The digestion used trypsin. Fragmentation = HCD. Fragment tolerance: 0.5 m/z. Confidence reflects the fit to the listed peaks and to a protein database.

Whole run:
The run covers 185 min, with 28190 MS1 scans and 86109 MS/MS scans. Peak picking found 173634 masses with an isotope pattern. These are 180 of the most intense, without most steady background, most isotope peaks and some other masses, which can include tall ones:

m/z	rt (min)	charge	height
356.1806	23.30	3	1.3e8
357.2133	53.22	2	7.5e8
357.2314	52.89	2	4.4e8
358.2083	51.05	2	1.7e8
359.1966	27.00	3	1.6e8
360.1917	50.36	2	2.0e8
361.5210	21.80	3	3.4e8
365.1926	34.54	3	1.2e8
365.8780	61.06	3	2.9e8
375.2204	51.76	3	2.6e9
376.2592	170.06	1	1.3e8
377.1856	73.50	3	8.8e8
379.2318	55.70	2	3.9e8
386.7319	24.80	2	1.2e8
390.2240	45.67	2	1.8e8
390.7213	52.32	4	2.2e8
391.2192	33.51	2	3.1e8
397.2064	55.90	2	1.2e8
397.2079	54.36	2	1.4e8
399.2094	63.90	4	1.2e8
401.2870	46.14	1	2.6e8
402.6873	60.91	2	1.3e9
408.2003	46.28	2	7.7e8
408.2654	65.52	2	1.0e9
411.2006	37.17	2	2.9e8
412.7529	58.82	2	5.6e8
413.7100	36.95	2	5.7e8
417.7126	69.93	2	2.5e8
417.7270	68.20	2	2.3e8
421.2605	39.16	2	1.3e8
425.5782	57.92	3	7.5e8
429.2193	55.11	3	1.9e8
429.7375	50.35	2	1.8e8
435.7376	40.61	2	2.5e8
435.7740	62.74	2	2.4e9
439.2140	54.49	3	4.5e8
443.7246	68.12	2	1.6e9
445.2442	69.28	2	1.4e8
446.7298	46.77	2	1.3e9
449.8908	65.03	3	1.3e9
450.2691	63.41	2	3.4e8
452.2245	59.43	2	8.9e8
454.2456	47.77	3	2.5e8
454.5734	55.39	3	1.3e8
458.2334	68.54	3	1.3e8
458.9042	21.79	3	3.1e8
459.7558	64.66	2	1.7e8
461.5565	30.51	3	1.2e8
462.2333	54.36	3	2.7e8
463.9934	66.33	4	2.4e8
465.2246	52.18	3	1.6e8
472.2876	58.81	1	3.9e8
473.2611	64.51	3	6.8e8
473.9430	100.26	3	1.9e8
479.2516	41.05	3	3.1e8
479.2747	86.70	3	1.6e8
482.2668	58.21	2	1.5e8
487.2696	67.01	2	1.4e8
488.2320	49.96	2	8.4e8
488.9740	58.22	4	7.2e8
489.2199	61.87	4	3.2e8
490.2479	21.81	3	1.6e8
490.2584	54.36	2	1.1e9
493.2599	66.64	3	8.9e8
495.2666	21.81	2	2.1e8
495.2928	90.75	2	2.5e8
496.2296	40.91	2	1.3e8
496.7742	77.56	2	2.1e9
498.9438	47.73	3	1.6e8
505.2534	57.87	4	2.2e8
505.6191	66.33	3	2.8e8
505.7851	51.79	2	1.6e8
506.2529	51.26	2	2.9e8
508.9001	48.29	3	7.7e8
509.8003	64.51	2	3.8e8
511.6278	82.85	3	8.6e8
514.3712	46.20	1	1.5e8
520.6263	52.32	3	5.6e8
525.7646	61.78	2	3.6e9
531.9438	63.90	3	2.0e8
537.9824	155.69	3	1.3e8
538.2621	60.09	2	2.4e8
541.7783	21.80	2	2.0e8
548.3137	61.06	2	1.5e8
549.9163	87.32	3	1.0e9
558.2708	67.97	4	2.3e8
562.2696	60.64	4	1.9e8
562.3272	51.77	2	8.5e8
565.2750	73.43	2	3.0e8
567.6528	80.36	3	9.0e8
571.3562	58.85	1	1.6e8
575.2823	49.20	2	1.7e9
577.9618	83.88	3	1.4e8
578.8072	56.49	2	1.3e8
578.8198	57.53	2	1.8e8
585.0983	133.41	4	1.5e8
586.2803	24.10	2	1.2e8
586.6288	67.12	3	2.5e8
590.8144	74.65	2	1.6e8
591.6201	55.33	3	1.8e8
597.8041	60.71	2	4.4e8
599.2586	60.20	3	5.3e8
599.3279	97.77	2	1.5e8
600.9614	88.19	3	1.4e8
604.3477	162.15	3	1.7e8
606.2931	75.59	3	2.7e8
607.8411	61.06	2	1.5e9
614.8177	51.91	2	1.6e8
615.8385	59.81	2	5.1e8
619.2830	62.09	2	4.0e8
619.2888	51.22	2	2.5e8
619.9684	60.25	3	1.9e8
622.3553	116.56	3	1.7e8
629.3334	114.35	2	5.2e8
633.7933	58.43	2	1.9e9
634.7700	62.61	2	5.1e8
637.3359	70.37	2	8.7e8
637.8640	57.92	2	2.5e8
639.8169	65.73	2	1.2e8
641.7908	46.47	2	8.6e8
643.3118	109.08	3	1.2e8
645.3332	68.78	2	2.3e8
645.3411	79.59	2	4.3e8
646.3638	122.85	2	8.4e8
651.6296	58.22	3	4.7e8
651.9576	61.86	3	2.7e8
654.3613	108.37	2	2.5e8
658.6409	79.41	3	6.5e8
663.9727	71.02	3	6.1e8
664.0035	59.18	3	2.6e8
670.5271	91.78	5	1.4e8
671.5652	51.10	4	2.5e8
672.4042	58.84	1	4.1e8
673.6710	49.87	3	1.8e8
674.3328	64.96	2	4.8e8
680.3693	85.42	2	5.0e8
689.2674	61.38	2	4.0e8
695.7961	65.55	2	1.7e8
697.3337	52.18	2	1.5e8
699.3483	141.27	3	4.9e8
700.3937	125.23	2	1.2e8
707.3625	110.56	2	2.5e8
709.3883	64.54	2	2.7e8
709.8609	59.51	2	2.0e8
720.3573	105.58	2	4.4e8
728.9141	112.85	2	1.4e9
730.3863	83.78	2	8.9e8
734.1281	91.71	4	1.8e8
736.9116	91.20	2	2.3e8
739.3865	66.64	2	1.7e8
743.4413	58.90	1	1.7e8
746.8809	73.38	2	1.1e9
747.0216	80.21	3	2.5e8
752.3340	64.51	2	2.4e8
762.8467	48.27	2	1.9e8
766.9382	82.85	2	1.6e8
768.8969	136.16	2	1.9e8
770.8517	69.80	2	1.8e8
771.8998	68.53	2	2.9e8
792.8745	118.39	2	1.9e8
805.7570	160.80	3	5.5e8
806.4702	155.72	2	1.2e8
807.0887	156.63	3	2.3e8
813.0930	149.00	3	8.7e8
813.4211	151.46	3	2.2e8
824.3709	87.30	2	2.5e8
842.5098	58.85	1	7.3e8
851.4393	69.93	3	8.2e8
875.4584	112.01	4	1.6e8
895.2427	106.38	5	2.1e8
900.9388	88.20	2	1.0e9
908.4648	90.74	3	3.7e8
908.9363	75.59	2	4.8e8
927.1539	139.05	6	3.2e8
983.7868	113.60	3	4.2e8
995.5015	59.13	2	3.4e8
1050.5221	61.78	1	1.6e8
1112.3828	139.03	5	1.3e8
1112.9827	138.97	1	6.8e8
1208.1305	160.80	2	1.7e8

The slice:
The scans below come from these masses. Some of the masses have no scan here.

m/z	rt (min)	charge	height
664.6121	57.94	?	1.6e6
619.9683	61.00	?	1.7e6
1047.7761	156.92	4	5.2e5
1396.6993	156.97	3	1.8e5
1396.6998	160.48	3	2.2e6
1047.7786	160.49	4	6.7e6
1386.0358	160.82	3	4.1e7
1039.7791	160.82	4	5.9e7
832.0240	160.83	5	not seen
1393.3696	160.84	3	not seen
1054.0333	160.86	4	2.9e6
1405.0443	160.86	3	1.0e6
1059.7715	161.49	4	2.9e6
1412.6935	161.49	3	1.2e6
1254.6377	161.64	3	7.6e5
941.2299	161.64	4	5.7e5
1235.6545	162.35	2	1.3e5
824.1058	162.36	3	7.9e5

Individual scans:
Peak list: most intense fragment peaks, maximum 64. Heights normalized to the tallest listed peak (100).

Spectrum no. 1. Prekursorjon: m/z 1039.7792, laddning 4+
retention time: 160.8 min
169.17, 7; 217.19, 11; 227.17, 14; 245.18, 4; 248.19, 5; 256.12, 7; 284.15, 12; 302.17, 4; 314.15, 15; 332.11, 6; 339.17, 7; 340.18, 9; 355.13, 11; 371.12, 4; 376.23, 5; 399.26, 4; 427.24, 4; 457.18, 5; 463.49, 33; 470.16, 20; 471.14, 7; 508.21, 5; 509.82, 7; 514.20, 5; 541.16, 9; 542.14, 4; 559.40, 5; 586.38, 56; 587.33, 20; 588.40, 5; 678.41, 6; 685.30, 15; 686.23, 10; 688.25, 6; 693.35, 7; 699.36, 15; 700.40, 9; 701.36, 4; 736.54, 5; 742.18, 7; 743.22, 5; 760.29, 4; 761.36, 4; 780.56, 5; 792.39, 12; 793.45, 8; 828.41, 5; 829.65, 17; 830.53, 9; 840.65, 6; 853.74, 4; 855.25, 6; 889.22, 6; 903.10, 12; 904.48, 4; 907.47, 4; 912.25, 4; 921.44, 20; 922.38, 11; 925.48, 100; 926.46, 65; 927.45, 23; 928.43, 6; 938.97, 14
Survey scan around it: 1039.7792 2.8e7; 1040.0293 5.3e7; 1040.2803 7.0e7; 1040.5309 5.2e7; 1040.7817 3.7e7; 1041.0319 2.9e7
Interpretation: GLSHLGQVEPVPWADAFAGPEDDLDLGPFSLPELPLQTK
Probability correct: 99%
What each peak is: 925.48 y8, 926.46 y8 13C, 586.38 y5, 463.49 y8++, 921.44 b9, 587.33 y5 13C, 829.65 b16++, 699.36 y6, 685.30 y12++, 938.97 b18++, 792.39 b8, 903.10 b17++, 922.38 b9 13C, 793.45 b8 13C, 693.35 b7, 828.41 y7, 376.23 y3, 508.21 b5, 248.19 y2, 907.47 y8-H2O

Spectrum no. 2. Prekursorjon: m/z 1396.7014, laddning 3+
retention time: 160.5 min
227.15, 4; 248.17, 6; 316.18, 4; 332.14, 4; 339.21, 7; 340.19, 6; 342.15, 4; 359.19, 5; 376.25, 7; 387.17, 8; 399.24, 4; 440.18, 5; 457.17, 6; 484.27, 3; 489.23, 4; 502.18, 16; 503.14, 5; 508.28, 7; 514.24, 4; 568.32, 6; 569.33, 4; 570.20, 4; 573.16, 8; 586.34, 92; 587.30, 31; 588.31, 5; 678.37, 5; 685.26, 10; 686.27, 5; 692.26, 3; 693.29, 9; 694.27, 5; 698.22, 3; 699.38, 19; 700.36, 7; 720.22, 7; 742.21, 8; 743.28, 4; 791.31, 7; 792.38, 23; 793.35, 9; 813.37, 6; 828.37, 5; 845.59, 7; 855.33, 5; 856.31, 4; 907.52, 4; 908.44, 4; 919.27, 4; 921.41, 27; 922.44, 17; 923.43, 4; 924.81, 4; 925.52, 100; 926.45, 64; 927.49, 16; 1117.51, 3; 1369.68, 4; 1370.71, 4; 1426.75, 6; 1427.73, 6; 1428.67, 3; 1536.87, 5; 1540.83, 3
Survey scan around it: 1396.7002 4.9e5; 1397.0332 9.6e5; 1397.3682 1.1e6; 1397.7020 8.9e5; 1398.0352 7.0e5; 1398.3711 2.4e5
Interpretation: GLSHLGQVEPVPW[Dioxidation]ADAFAGPEDDLDLGPFSLPELPLQTK
Probability correct: 35%
What each peak is: 925.52 y8, 586.34 y5, 926.45 y8 13C, 587.30 y5 13C, 921.41 b9, 792.38 b8, 699.38 y6, 922.44 b9 13C, 685.26 y12++, 693.29 b7, 793.35 b8 13C, 376.25 y3, 508.28 b5, 700.36 y6 13C, 845.59 b16++, 1427.73 y13 13C, 248.17 y2, 1426.75 y13, 568.32 y5-H2O, 359.19 y3-NH3, 694.27 b7 13C, 907.52 y8-H2O, 489.23 y4, 1117.51 b11

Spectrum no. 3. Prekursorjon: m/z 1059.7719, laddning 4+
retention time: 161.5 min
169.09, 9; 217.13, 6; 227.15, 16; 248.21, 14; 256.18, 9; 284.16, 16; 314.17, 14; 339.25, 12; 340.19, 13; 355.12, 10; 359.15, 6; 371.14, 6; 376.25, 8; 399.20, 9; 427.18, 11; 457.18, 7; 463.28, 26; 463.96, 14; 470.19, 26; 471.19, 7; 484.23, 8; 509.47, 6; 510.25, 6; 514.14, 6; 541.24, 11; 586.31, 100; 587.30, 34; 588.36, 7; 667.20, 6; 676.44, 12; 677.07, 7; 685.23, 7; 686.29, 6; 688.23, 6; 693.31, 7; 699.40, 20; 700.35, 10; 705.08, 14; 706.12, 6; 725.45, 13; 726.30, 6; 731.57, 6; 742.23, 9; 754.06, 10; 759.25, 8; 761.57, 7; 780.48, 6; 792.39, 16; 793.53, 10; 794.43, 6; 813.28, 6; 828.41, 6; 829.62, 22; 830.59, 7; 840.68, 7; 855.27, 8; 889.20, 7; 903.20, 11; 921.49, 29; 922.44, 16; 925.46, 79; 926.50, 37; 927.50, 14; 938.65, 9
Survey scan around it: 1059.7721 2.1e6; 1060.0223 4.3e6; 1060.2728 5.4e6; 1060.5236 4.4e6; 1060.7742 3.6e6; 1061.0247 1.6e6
Against scan 1, the neutral mass is about 79.97 Da heavier. Shared peaks include that scan's b18++, y2, y3, y5, y6, y7, y8 and y8++. Shifted by that mass, divided by the ion's charge: scan 1's y12++ to 725.45.
Interpretation: GLSHLGQVEPVPWADAFAGPEDDLDLGPFS[Phospho]LPELPLQTK
Probability correct: 85%
What each peak is: 586.31 y5, 925.46 y8, 926.50 y8 13C, 587.30 y5 13C, 921.49 b9, 463.28 y8++, 829.62 b16++, 699.40 y6, 792.39 b8, 922.44 b9 13C, 705.08 y13-H3PO4++, 248.21 y2, 725.45 y12++, 903.20 b17++, 793.53 b8 13C, 700.35 y6 13C, 754.06 y13++, 938.65 b18++, 376.25 y3, 693.31 b7, 761.57 y14-H3PO4++, 359.15 y3-NH3, 828.41 y7

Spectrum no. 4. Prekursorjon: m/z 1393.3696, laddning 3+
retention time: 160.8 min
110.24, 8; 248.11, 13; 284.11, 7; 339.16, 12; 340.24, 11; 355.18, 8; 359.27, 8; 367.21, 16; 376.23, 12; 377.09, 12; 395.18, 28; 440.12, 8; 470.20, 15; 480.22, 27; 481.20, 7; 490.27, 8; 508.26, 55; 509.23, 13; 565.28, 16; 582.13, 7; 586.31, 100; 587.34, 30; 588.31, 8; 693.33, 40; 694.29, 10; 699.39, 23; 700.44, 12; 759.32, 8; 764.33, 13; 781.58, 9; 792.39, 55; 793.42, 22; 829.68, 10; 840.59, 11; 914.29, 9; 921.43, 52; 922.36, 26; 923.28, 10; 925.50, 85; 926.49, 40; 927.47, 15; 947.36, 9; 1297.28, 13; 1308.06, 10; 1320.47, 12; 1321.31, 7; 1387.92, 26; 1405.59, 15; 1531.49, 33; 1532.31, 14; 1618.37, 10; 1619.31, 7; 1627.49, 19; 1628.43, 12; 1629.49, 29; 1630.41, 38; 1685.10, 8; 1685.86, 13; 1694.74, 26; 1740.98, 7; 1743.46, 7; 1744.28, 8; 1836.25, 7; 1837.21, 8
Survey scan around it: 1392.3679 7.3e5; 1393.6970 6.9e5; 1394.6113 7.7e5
Interpretation: GLSHLGQVEPVPWADAFAGPEDDLDLGPFSLPELPLQTK + a sodium ion in place of a proton (+21.982 Da) (site open)
Probability correct: 40%
What each peak is: 586.31 y5, 925.50 y8, 792.39 b8, 508.26 b5, 921.43 b9, 693.33 b7, 926.49 y8 13C, 1531.49 y28++, 587.34 y5 13C, 1629.49 y30++, 395.18 b4, 480.22 a5, 922.36 b9 13C, 699.39 y6, 793.42 b8 13C, 1627.49 b31++, 565.28 b6, 367.21 a4, 1405.59 b27++, 509.23 b5 13C, 248.11 y2, 376.23 y3, 700.44 y6 13C, 1320.47 b25++, 694.29 b7 13C, 1618.37 b31-H2O++, 829.68 b16++, 490.27 b5-H2O, 110.24 imm H, 1743.46 y32++

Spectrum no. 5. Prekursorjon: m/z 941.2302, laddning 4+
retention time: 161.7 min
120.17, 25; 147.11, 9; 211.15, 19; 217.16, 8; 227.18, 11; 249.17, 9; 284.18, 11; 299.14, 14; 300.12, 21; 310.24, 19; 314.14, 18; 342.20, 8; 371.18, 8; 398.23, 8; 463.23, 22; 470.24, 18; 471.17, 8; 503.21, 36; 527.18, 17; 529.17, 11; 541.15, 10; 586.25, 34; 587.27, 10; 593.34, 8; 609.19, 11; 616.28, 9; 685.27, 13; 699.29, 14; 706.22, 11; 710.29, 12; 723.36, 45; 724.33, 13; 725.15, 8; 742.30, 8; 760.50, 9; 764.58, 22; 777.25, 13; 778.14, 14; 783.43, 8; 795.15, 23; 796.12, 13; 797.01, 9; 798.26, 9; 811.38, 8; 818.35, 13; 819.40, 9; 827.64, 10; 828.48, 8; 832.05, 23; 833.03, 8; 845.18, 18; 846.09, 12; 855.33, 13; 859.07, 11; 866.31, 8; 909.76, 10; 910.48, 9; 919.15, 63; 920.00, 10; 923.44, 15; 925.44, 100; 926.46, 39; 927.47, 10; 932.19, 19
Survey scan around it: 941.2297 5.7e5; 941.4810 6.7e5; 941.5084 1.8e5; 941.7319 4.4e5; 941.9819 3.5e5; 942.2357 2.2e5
Relative to scan 1, this peptide measures about 394.20 Da lighter. Shared peaks include that scan's y5, y6, y8, y8++ and y12++. Moved by the same mass: scan 1's b7 to 299.14 (b3 here), b8 to 398.23 (b4 here), b9 to 527.18 (b5 here).
Interpretation: LGQVEPVPWADAFAGPEDDLDLGPFSLPELPLQTK
Probability correct: 90%
What each peak is: 925.44 y8, 723.36 b7, 926.46 y8 13C, 586.25 y5, 463.23 y8++, 527.18 b5, 699.29 y6, 299.14 b3, 724.33 b7 13C, 685.27 y12++, 587.27 y5 13C, 147.11 y1, 398.23 b4, 811.38 y7-NH3

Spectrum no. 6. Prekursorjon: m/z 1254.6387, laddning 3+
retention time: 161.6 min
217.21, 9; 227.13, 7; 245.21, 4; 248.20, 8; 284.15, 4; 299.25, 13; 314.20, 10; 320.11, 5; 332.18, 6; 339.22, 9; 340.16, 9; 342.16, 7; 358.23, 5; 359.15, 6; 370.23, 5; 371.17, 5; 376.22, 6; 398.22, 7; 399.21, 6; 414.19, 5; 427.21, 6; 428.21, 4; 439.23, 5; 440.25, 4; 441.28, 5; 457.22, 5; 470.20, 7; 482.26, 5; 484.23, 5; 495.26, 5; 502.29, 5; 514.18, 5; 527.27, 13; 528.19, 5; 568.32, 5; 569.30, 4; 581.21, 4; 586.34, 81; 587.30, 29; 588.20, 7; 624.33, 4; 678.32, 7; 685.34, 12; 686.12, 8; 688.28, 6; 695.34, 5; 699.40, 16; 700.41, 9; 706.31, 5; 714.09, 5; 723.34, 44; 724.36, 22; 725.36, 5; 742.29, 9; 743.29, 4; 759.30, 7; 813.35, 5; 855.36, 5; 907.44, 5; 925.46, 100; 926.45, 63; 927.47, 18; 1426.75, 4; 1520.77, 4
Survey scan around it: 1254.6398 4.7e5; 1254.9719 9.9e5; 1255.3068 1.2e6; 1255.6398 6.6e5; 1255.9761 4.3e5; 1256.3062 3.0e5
Same neutral mass as scan 5, at another charge and at about the same time. Recurring here: that scan's b3, b4, b5, b7, y5, y6, y8 and y12++.
Interpretation: LGQVEPVPWADAFAGPEDDLDLGPFSLPELPLQTK
Probability correct: 90%
What each peak is: 925.46 y8, 586.34 y5, 926.45 y8 13C, 723.34 b7, 587.30 y5 13C, 724.36 b7 13C, 699.40 y6, 299.25 b3, 527.27 b5, 685.34 y12++, 700.41 y6 13C, 248.20 y2, 398.22 b4, 376.22 y3, 359.15 y3-NH3, 706.31 b7-NH3, 907.44 y8-H2O, 528.19 b5 13C, 370.23 a4, 568.32 y5-H2O, 358.23 y3-H2O, 695.34 a7, 245.21 y4++, 1426.75 y13, 624.33 b6

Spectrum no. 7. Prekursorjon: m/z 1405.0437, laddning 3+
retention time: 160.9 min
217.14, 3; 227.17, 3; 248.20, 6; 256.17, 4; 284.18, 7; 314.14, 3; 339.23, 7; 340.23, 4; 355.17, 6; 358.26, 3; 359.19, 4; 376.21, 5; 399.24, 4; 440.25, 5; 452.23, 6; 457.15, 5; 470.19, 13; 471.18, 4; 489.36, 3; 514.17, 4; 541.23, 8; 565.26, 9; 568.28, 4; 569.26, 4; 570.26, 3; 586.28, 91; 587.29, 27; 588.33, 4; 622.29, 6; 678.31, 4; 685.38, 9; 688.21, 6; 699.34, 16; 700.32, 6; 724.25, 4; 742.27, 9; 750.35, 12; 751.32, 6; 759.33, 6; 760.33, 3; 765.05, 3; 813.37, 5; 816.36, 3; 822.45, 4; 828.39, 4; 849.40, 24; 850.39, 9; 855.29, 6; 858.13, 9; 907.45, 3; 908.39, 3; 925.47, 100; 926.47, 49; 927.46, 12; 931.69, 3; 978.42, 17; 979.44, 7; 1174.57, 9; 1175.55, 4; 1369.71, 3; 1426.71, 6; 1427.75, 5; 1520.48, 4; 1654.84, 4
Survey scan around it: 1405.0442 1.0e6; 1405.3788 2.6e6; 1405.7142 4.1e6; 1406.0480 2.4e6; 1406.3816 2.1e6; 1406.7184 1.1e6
Compared with scan 1, this peptide measures about 57.02 Da heavier. Recurring here: scan 1's y2, y3, y5, y6, y7, y8 and y12++. Shifted by that mass, divided by the ion's charge: that scan's b5 to 565.26, b7 to 750.35, b8 to 849.40, b9 to 978.42, b16++ to 858.13.
Interpretation: [Carbamidomethyl]-GLSHLGQVEPVPWADAFAGPEDDLDLGPFSLPELPLQTK
Probability correct: 50%
Not ruled out: GLSH[Carbamidomethyl]LGQVEPVPWADAFAGPEDDLDLGPFSLPELPLQTK [20%]
What each peak is for the leading candidate: 925.47 y8, 586.28 y5, 926.47 y8 13C, 587.29 y5 13C, 849.40 b8, 978.42 b9, 699.34 y6, 750.35 b7, 850.39 b8 13C, 685.38 y12++, 565.26 b5, 858.13 b16++, 1174.57 b11, 979.44 b9 13C, 1426.71 y13, 248.20 y2, 452.23 b4, 751.32 b7 13C, 622.29 b6, 700.32 y6 13C, 376.21 y3, 1427.75 y13 13C, 1175.55 b11 13C, 359.19 y3-NH3, 568.28 y5-H2O, 1520.48 y28++, 822.45 b15++, 1654.84 y15, 828.39 y7, 908.39 y8-NH3, 1369.71 y12, 907.45 y8-H2O, 489.36 y4

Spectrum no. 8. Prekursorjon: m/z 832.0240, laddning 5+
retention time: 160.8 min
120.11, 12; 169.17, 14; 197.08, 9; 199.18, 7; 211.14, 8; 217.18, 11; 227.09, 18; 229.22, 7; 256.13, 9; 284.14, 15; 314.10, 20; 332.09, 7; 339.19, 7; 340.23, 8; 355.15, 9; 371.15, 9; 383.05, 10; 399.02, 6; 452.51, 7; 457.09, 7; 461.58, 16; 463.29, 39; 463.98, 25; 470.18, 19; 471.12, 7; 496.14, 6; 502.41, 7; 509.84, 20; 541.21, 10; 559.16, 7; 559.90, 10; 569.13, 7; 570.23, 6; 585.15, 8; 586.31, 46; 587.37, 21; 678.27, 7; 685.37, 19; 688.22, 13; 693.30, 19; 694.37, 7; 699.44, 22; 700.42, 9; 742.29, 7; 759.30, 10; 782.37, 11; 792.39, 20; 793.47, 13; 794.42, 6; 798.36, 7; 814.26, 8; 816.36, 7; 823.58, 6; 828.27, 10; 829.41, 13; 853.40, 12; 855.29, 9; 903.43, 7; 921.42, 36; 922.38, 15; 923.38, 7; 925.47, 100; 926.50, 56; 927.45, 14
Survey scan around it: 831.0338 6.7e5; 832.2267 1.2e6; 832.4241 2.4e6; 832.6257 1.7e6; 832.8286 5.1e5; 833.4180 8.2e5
Same neutral mass as scan 1, at another charge and at about the same time. The peaks in common include scan 1's b8, b9, b16++, y5, y6, y8, y8++ and y12++.
Interpretation: GLSHLGQVEPVPWADAFAGPEDDLDLGPFSLPELPLQTK
Probability correct: 90%
What each peak is: 925.47 y8, 926.50 y8 13C, 586.31 y5, 463.29 y8++, 921.42 b9, 699.44 y6, 587.37 y5 13C, 509.84 b10++, 792.39 b8, 685.37 y12++, 693.30 b7, 922.38 b9 13C, 829.41 b16++, 793.47 b8 13C, 120.11 imm F, 700.42 y6 13C, 694.37 b7 13C, 559.16 b11++

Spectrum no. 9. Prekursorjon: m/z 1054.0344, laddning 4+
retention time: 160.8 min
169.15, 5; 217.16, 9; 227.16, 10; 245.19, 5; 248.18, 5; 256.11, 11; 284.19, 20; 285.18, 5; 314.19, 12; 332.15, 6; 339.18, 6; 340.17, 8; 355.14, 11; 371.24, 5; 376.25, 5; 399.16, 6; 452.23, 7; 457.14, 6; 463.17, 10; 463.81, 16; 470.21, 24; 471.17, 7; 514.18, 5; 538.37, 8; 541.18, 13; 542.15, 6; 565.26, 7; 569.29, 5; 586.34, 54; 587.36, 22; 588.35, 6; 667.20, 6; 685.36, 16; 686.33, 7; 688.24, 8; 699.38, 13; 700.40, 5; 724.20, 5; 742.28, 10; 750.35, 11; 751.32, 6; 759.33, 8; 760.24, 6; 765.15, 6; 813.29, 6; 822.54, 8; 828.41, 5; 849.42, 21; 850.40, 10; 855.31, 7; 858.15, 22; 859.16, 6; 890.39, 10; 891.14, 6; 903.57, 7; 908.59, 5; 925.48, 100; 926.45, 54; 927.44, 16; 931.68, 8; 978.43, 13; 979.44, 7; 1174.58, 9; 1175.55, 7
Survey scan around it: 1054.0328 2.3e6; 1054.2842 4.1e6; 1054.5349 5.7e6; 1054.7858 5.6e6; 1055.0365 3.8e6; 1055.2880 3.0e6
Interpretation: GLSH[Carbamidomethyl]LGQVEPVPWADAFAGPEDDLDLGPFSLPELPLQTK
Probability correct: 35%
Not ruled out: [Carbamidomethyl]-GLSHLGQVEPVPWADAFAGPEDDLDLGPFSLPELPLQTK [35%]
What each peak is for the leading candidate: 925.48 y8, 926.45 y8 13C, 586.34 y5, 858.15 b16++, 587.36 y5 13C, 849.42 b8, 685.36 y12++, 699.38 y6, 978.43 b9, 750.35 b7, 463.17 y8++, 850.40 b8 13C, 1174.58 b11, 538.37 b10++, 822.54 b15++, 565.26 b5, 1175.55 b11 13C, 452.23 b4, 979.44 b9 13C, 751.32 b7 13C, 245.19 y4++, 376.25 y3, 569.29 y5-NH3, 700.40 y6 13C, 248.18 y2, 828.41 y7

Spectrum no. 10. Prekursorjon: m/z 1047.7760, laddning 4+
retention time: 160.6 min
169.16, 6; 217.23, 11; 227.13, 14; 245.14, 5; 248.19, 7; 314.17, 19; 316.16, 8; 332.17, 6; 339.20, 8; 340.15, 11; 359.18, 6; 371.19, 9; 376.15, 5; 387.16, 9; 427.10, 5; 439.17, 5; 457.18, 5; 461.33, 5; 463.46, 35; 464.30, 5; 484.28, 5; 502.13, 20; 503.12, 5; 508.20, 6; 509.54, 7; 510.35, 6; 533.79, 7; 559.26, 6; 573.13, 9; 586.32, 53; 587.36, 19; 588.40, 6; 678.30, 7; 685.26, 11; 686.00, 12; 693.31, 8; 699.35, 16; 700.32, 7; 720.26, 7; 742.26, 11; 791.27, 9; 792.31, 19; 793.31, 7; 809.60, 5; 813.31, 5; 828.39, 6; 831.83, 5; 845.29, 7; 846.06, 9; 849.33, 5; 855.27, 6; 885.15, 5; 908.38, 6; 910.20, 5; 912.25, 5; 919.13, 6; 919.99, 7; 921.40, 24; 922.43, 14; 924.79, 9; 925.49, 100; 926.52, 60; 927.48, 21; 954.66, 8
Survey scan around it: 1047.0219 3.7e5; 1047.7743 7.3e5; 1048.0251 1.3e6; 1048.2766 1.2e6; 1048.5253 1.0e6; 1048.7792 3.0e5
Interpretation: GLSHLGQVEPVPW[Dioxidation]ADAFAGPEDDLDLGPFSLPELPLQTK
Probability correct: 35%
What each peak is: 925.49 y8, 926.52 y8 13C, 586.32 y5, 463.46 y8++, 921.40 b9, 792.31 b8, 587.36 y5 13C, 699.35 y6, 922.43 b9 13C, 685.26 y12++, 954.66 b18++, 693.31 b7, 248.19 y2, 700.32 y6 13C, 793.31 b8 13C, 508.20 b5, 828.39 y7, 559.26 b11++, 359.18 y3-NH3, 245.14 y4++, 376.15 y3

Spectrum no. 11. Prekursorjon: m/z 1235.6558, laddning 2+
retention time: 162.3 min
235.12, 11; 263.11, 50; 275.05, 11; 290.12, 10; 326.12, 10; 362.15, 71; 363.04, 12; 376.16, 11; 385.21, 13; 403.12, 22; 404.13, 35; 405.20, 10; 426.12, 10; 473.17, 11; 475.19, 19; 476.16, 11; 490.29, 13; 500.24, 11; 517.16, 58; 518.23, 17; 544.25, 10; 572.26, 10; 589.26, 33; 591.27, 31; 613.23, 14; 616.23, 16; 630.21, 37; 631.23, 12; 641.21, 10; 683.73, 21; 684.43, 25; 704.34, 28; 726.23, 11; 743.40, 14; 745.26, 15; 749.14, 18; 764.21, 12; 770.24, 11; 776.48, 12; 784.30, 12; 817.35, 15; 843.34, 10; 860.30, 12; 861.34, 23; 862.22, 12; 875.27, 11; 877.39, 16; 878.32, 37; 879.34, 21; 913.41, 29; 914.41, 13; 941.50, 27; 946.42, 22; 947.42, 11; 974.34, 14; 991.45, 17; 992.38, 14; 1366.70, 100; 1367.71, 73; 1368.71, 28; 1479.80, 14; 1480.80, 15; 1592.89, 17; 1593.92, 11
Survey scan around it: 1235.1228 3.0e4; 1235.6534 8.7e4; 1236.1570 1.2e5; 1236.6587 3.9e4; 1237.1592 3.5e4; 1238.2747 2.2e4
Interpretation: DFVLNC[Carbamidomethyl]EILPPLLELLTNSNR
Probability correct: 99%
What each peak is: 1366.70 y12, 1367.71 y12 13C, 362.15 b3, 263.11 b2, 878.32 b7, 589.26 b5, 591.27 y5, 704.34 y6, 941.50 y16++, 861.34 b7-NH3, 946.42 y8, 879.34 b7 13C, 475.19 b4, 749.14 b6, 1592.89 y14, 991.45 b8, 1480.80 y13 13C, 817.35 y7, 974.34 b8-NH3, 1479.80 y13, 992.38 b8 13C, 490.29 y4, 363.04 b3 13C, 860.30 b7-H2O, 862.22 b7-NH3 13C, 376.16 y3, 473.17 y4-NH3, 947.42 y8 13C, 235.12 a2, 1593.92 y14 13C, 572.26 b5-NH3

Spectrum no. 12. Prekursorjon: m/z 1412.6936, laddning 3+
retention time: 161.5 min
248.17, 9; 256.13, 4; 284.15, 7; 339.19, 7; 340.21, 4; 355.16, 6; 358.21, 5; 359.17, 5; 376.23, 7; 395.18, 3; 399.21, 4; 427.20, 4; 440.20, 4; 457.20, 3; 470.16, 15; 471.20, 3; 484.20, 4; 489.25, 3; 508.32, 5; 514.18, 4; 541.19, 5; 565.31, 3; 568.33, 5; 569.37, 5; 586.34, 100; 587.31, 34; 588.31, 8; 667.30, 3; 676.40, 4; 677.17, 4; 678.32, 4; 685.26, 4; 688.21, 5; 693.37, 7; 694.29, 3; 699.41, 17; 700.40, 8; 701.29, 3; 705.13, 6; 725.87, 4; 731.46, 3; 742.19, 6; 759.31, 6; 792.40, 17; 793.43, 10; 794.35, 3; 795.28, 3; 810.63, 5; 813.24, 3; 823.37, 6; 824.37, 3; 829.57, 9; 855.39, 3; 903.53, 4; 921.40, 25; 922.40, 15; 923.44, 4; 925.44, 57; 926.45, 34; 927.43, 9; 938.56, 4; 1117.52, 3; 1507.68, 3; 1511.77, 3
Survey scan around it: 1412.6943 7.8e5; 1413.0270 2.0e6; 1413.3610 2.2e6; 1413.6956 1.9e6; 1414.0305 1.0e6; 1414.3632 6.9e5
Same neutral mass as scan 3, at another charge and at about the same time. Shared peaks include scan 3's b9, b16++, b18++, y2, y3, y5, y6 and y8.
Interpretation: GLSHLGQVEPVPWADAFAGPEDDLDLGPFS[Phospho]LPELPLQTK
Probability correct: 85%
What each peak is: 586.34 y5, 925.44 y8, 587.31 y5 13C, 926.45 y8 13C, 921.40 b9, 792.40 b8, 699.41 y6, 922.40 b9 13C, 793.43 b8 13C, 829.57 b16++, 248.17 y2, 700.40 y6 13C, 376.23 y3, 693.37 b7, 359.17 y3-NH3, 568.33 y5-H2O, 358.21 y3-H2O, 508.32 b5, 938.56 b18++, 1117.52 b11, 395.18 b4, 489.25 y4, 565.31 b6, 694.29 b7 13C

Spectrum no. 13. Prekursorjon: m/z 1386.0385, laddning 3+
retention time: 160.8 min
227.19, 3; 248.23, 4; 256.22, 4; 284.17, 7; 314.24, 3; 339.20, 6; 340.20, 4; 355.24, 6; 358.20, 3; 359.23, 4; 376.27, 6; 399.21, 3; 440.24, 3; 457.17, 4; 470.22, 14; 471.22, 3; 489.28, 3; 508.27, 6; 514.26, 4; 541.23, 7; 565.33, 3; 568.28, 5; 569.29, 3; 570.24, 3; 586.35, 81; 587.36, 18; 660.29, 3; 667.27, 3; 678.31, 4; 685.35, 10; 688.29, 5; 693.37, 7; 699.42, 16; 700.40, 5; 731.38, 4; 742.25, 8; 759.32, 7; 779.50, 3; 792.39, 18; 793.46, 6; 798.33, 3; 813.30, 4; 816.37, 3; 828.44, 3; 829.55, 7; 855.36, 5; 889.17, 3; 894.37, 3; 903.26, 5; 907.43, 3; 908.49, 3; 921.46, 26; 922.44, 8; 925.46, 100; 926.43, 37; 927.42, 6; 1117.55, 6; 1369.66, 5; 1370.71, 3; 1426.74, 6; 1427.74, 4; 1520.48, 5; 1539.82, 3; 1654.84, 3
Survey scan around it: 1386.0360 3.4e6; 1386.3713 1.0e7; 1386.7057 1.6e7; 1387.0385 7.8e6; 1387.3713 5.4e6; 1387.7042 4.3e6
The same neutral mass as scan 1, at another charge and at about the same time. The peaks in common include that scan's b16++, y2, y3, y5, y6, y7, y8 and y12++.
Interpretation: GLSHLGQVEPVPWADAFAGPEDDLDLGPFSLPELPLQTK
Probability correct: 99%
What each peak is: 925.46 y8, 586.35 y5, 926.43 y8 13C, 921.46 b9, 792.39 b8, 587.36 y5 13C, 699.42 y6, 685.35 y12++, 922.44 b9 13C, 693.37 b7, 829.55 b16++, 1426.74 y13, 376.27 y3, 508.27 b5, 793.46 b8 13C, 1117.55 b11, 1520.48 y28++, 700.40 y6 13C, 568.28 y5-H2O, 248.23 y2, 1427.74 y13 13C, 359.23 y3-NH3, 828.44 y7, 358.20 y3-H2O, 907.43 y8-H2O, 489.28 y4, 1654.84 y15, 1539.82 y14, 565.33 b6

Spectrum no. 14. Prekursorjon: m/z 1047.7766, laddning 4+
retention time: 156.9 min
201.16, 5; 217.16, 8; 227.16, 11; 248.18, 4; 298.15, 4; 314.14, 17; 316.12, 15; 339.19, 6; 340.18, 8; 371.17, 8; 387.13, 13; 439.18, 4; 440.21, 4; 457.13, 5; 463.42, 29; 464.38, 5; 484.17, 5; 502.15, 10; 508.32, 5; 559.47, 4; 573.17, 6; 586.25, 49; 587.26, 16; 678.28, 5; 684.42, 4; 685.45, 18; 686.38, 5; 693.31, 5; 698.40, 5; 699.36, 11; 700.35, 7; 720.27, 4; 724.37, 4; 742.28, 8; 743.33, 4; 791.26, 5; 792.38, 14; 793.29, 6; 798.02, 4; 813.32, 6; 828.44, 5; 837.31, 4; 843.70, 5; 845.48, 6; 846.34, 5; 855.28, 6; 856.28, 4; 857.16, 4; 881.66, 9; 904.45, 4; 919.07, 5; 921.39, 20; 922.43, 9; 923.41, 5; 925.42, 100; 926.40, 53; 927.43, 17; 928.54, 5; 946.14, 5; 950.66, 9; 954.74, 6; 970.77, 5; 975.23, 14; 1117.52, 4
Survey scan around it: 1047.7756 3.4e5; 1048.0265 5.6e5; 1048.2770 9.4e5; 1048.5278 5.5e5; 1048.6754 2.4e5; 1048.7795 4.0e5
Interpretation: GLSHLGQVEPVPW[Dioxidation]ADAFAGPEDDLDLGPFSLPELPLQTK
Probability correct: 35%
What each peak is: 925.42 y8, 926.40 y8 13C, 586.25 y5, 463.42 y8++, 921.39 b9, 685.45 y12++, 587.26 y5 13C, 792.38 b8, 699.36 y6, 922.43 b9 13C, 793.29 b8 13C, 828.44 y7, 693.31 b7, 508.32 b5, 904.45 b9-NH3, 1117.52 b11, 248.18 y2

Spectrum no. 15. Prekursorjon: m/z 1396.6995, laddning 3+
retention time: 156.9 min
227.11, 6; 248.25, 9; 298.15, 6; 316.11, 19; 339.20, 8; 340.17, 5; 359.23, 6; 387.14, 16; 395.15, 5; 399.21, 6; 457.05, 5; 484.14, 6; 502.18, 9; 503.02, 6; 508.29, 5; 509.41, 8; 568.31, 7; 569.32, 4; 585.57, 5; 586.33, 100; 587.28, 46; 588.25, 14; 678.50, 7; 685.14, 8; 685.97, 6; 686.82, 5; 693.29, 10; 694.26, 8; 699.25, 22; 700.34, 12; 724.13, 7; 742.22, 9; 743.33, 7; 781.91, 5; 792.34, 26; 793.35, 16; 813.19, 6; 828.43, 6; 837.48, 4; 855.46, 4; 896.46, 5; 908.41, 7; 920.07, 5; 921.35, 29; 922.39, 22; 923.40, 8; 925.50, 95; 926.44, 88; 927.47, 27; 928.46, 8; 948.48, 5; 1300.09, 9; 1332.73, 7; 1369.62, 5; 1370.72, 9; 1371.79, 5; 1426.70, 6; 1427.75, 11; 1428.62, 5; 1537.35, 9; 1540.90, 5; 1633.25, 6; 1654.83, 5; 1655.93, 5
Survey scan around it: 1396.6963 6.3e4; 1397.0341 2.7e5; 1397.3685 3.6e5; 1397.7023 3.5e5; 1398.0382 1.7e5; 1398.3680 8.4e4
Interpretation: GLSHLGQVEPVPW[Dioxidation]ADAFAGPEDDLDLGPFSLPELPLQTK
Probability correct: 30%
What each peak is: 586.33 y5, 925.50 y8, 587.28 y5 13C, 921.35 b9, 792.34 b8, 699.25 y6, 922.39 b9 13C, 793.35 b8 13C, 700.34 y6 13C, 693.29 b7, 248.25 y2, 908.41 y8-NH3, 568.31 y5-H2O, 828.43 y7, 1426.70 y13, 508.29 b5, 1655.93 y15 13C, 395.15 b4, 1654.83 y15

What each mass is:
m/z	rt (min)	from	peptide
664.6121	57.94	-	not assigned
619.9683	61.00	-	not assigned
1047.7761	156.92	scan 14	GLSHLGQVEPVPW[Dioxidation]ADAFAGPEDDLDLGPFSLPELPLQTK (only a guess)
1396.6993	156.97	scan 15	GLSHLGQVEPVPW[Dioxidation]ADAFAGPEDDLDLGPFSLPELPLQTK (only a guess)
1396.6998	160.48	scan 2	GLSHLGQVEPVPW[Dioxidation]ADAFAGPEDDLDLGPFSLPELPLQTK (only a guess)
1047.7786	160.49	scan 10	GLSHLGQVEPVPW[Dioxidation]ADAFAGPEDDLDLGPFSLPELPLQTK (only a guess)
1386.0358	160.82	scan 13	GLSHLGQVEPVPWADAFAGPEDDLDLGPFSLPELPLQTK
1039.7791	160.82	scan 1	GLSHLGQVEPVPWADAFAGPEDDLDLGPFSLPELPLQTK
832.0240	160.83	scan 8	GLSHLGQVEPVPWADAFAGPEDDLDLGPFSLPELPLQTK
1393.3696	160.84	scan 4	GLSHLGQVEPVPWADAFAGPEDDLDLGPFSLPELPLQTK, carrying a sodium ion in place of a proton (+21.982 Da) at an undetermined site (only a guess)
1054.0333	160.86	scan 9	GLSH[Carbamidomethyl]LGQVEPVPWADAFAGPEDDLDLGPFSLPELPLQTK (only a guess)
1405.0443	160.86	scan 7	[Carbamidomethyl]-GLSHLGQVEPVPWADAFAGPEDDLDLGPFSLPELPLQTK (uncertain)
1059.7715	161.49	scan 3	GLSHLGQVEPVPWADAFAGPEDDLDLGPFS[Phospho]LPELPLQTK
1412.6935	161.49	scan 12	GLSHLGQVEPVPWADAFAGPEDDLDLGPFS[Phospho]LPELPLQTK
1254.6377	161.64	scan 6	LGQVEPVPWADAFAGPEDDLDLGPFSLPELPLQTK
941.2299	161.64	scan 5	LGQVEPVPWADAFAGPEDDLDLGPFSLPELPLQTK
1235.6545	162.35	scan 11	DFVLNC[Carbamidomethyl]EILPPLLELLTNSNR
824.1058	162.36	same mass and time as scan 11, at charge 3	DFVLNC[Carbamidomethyl]EILPPLLELLTNSNR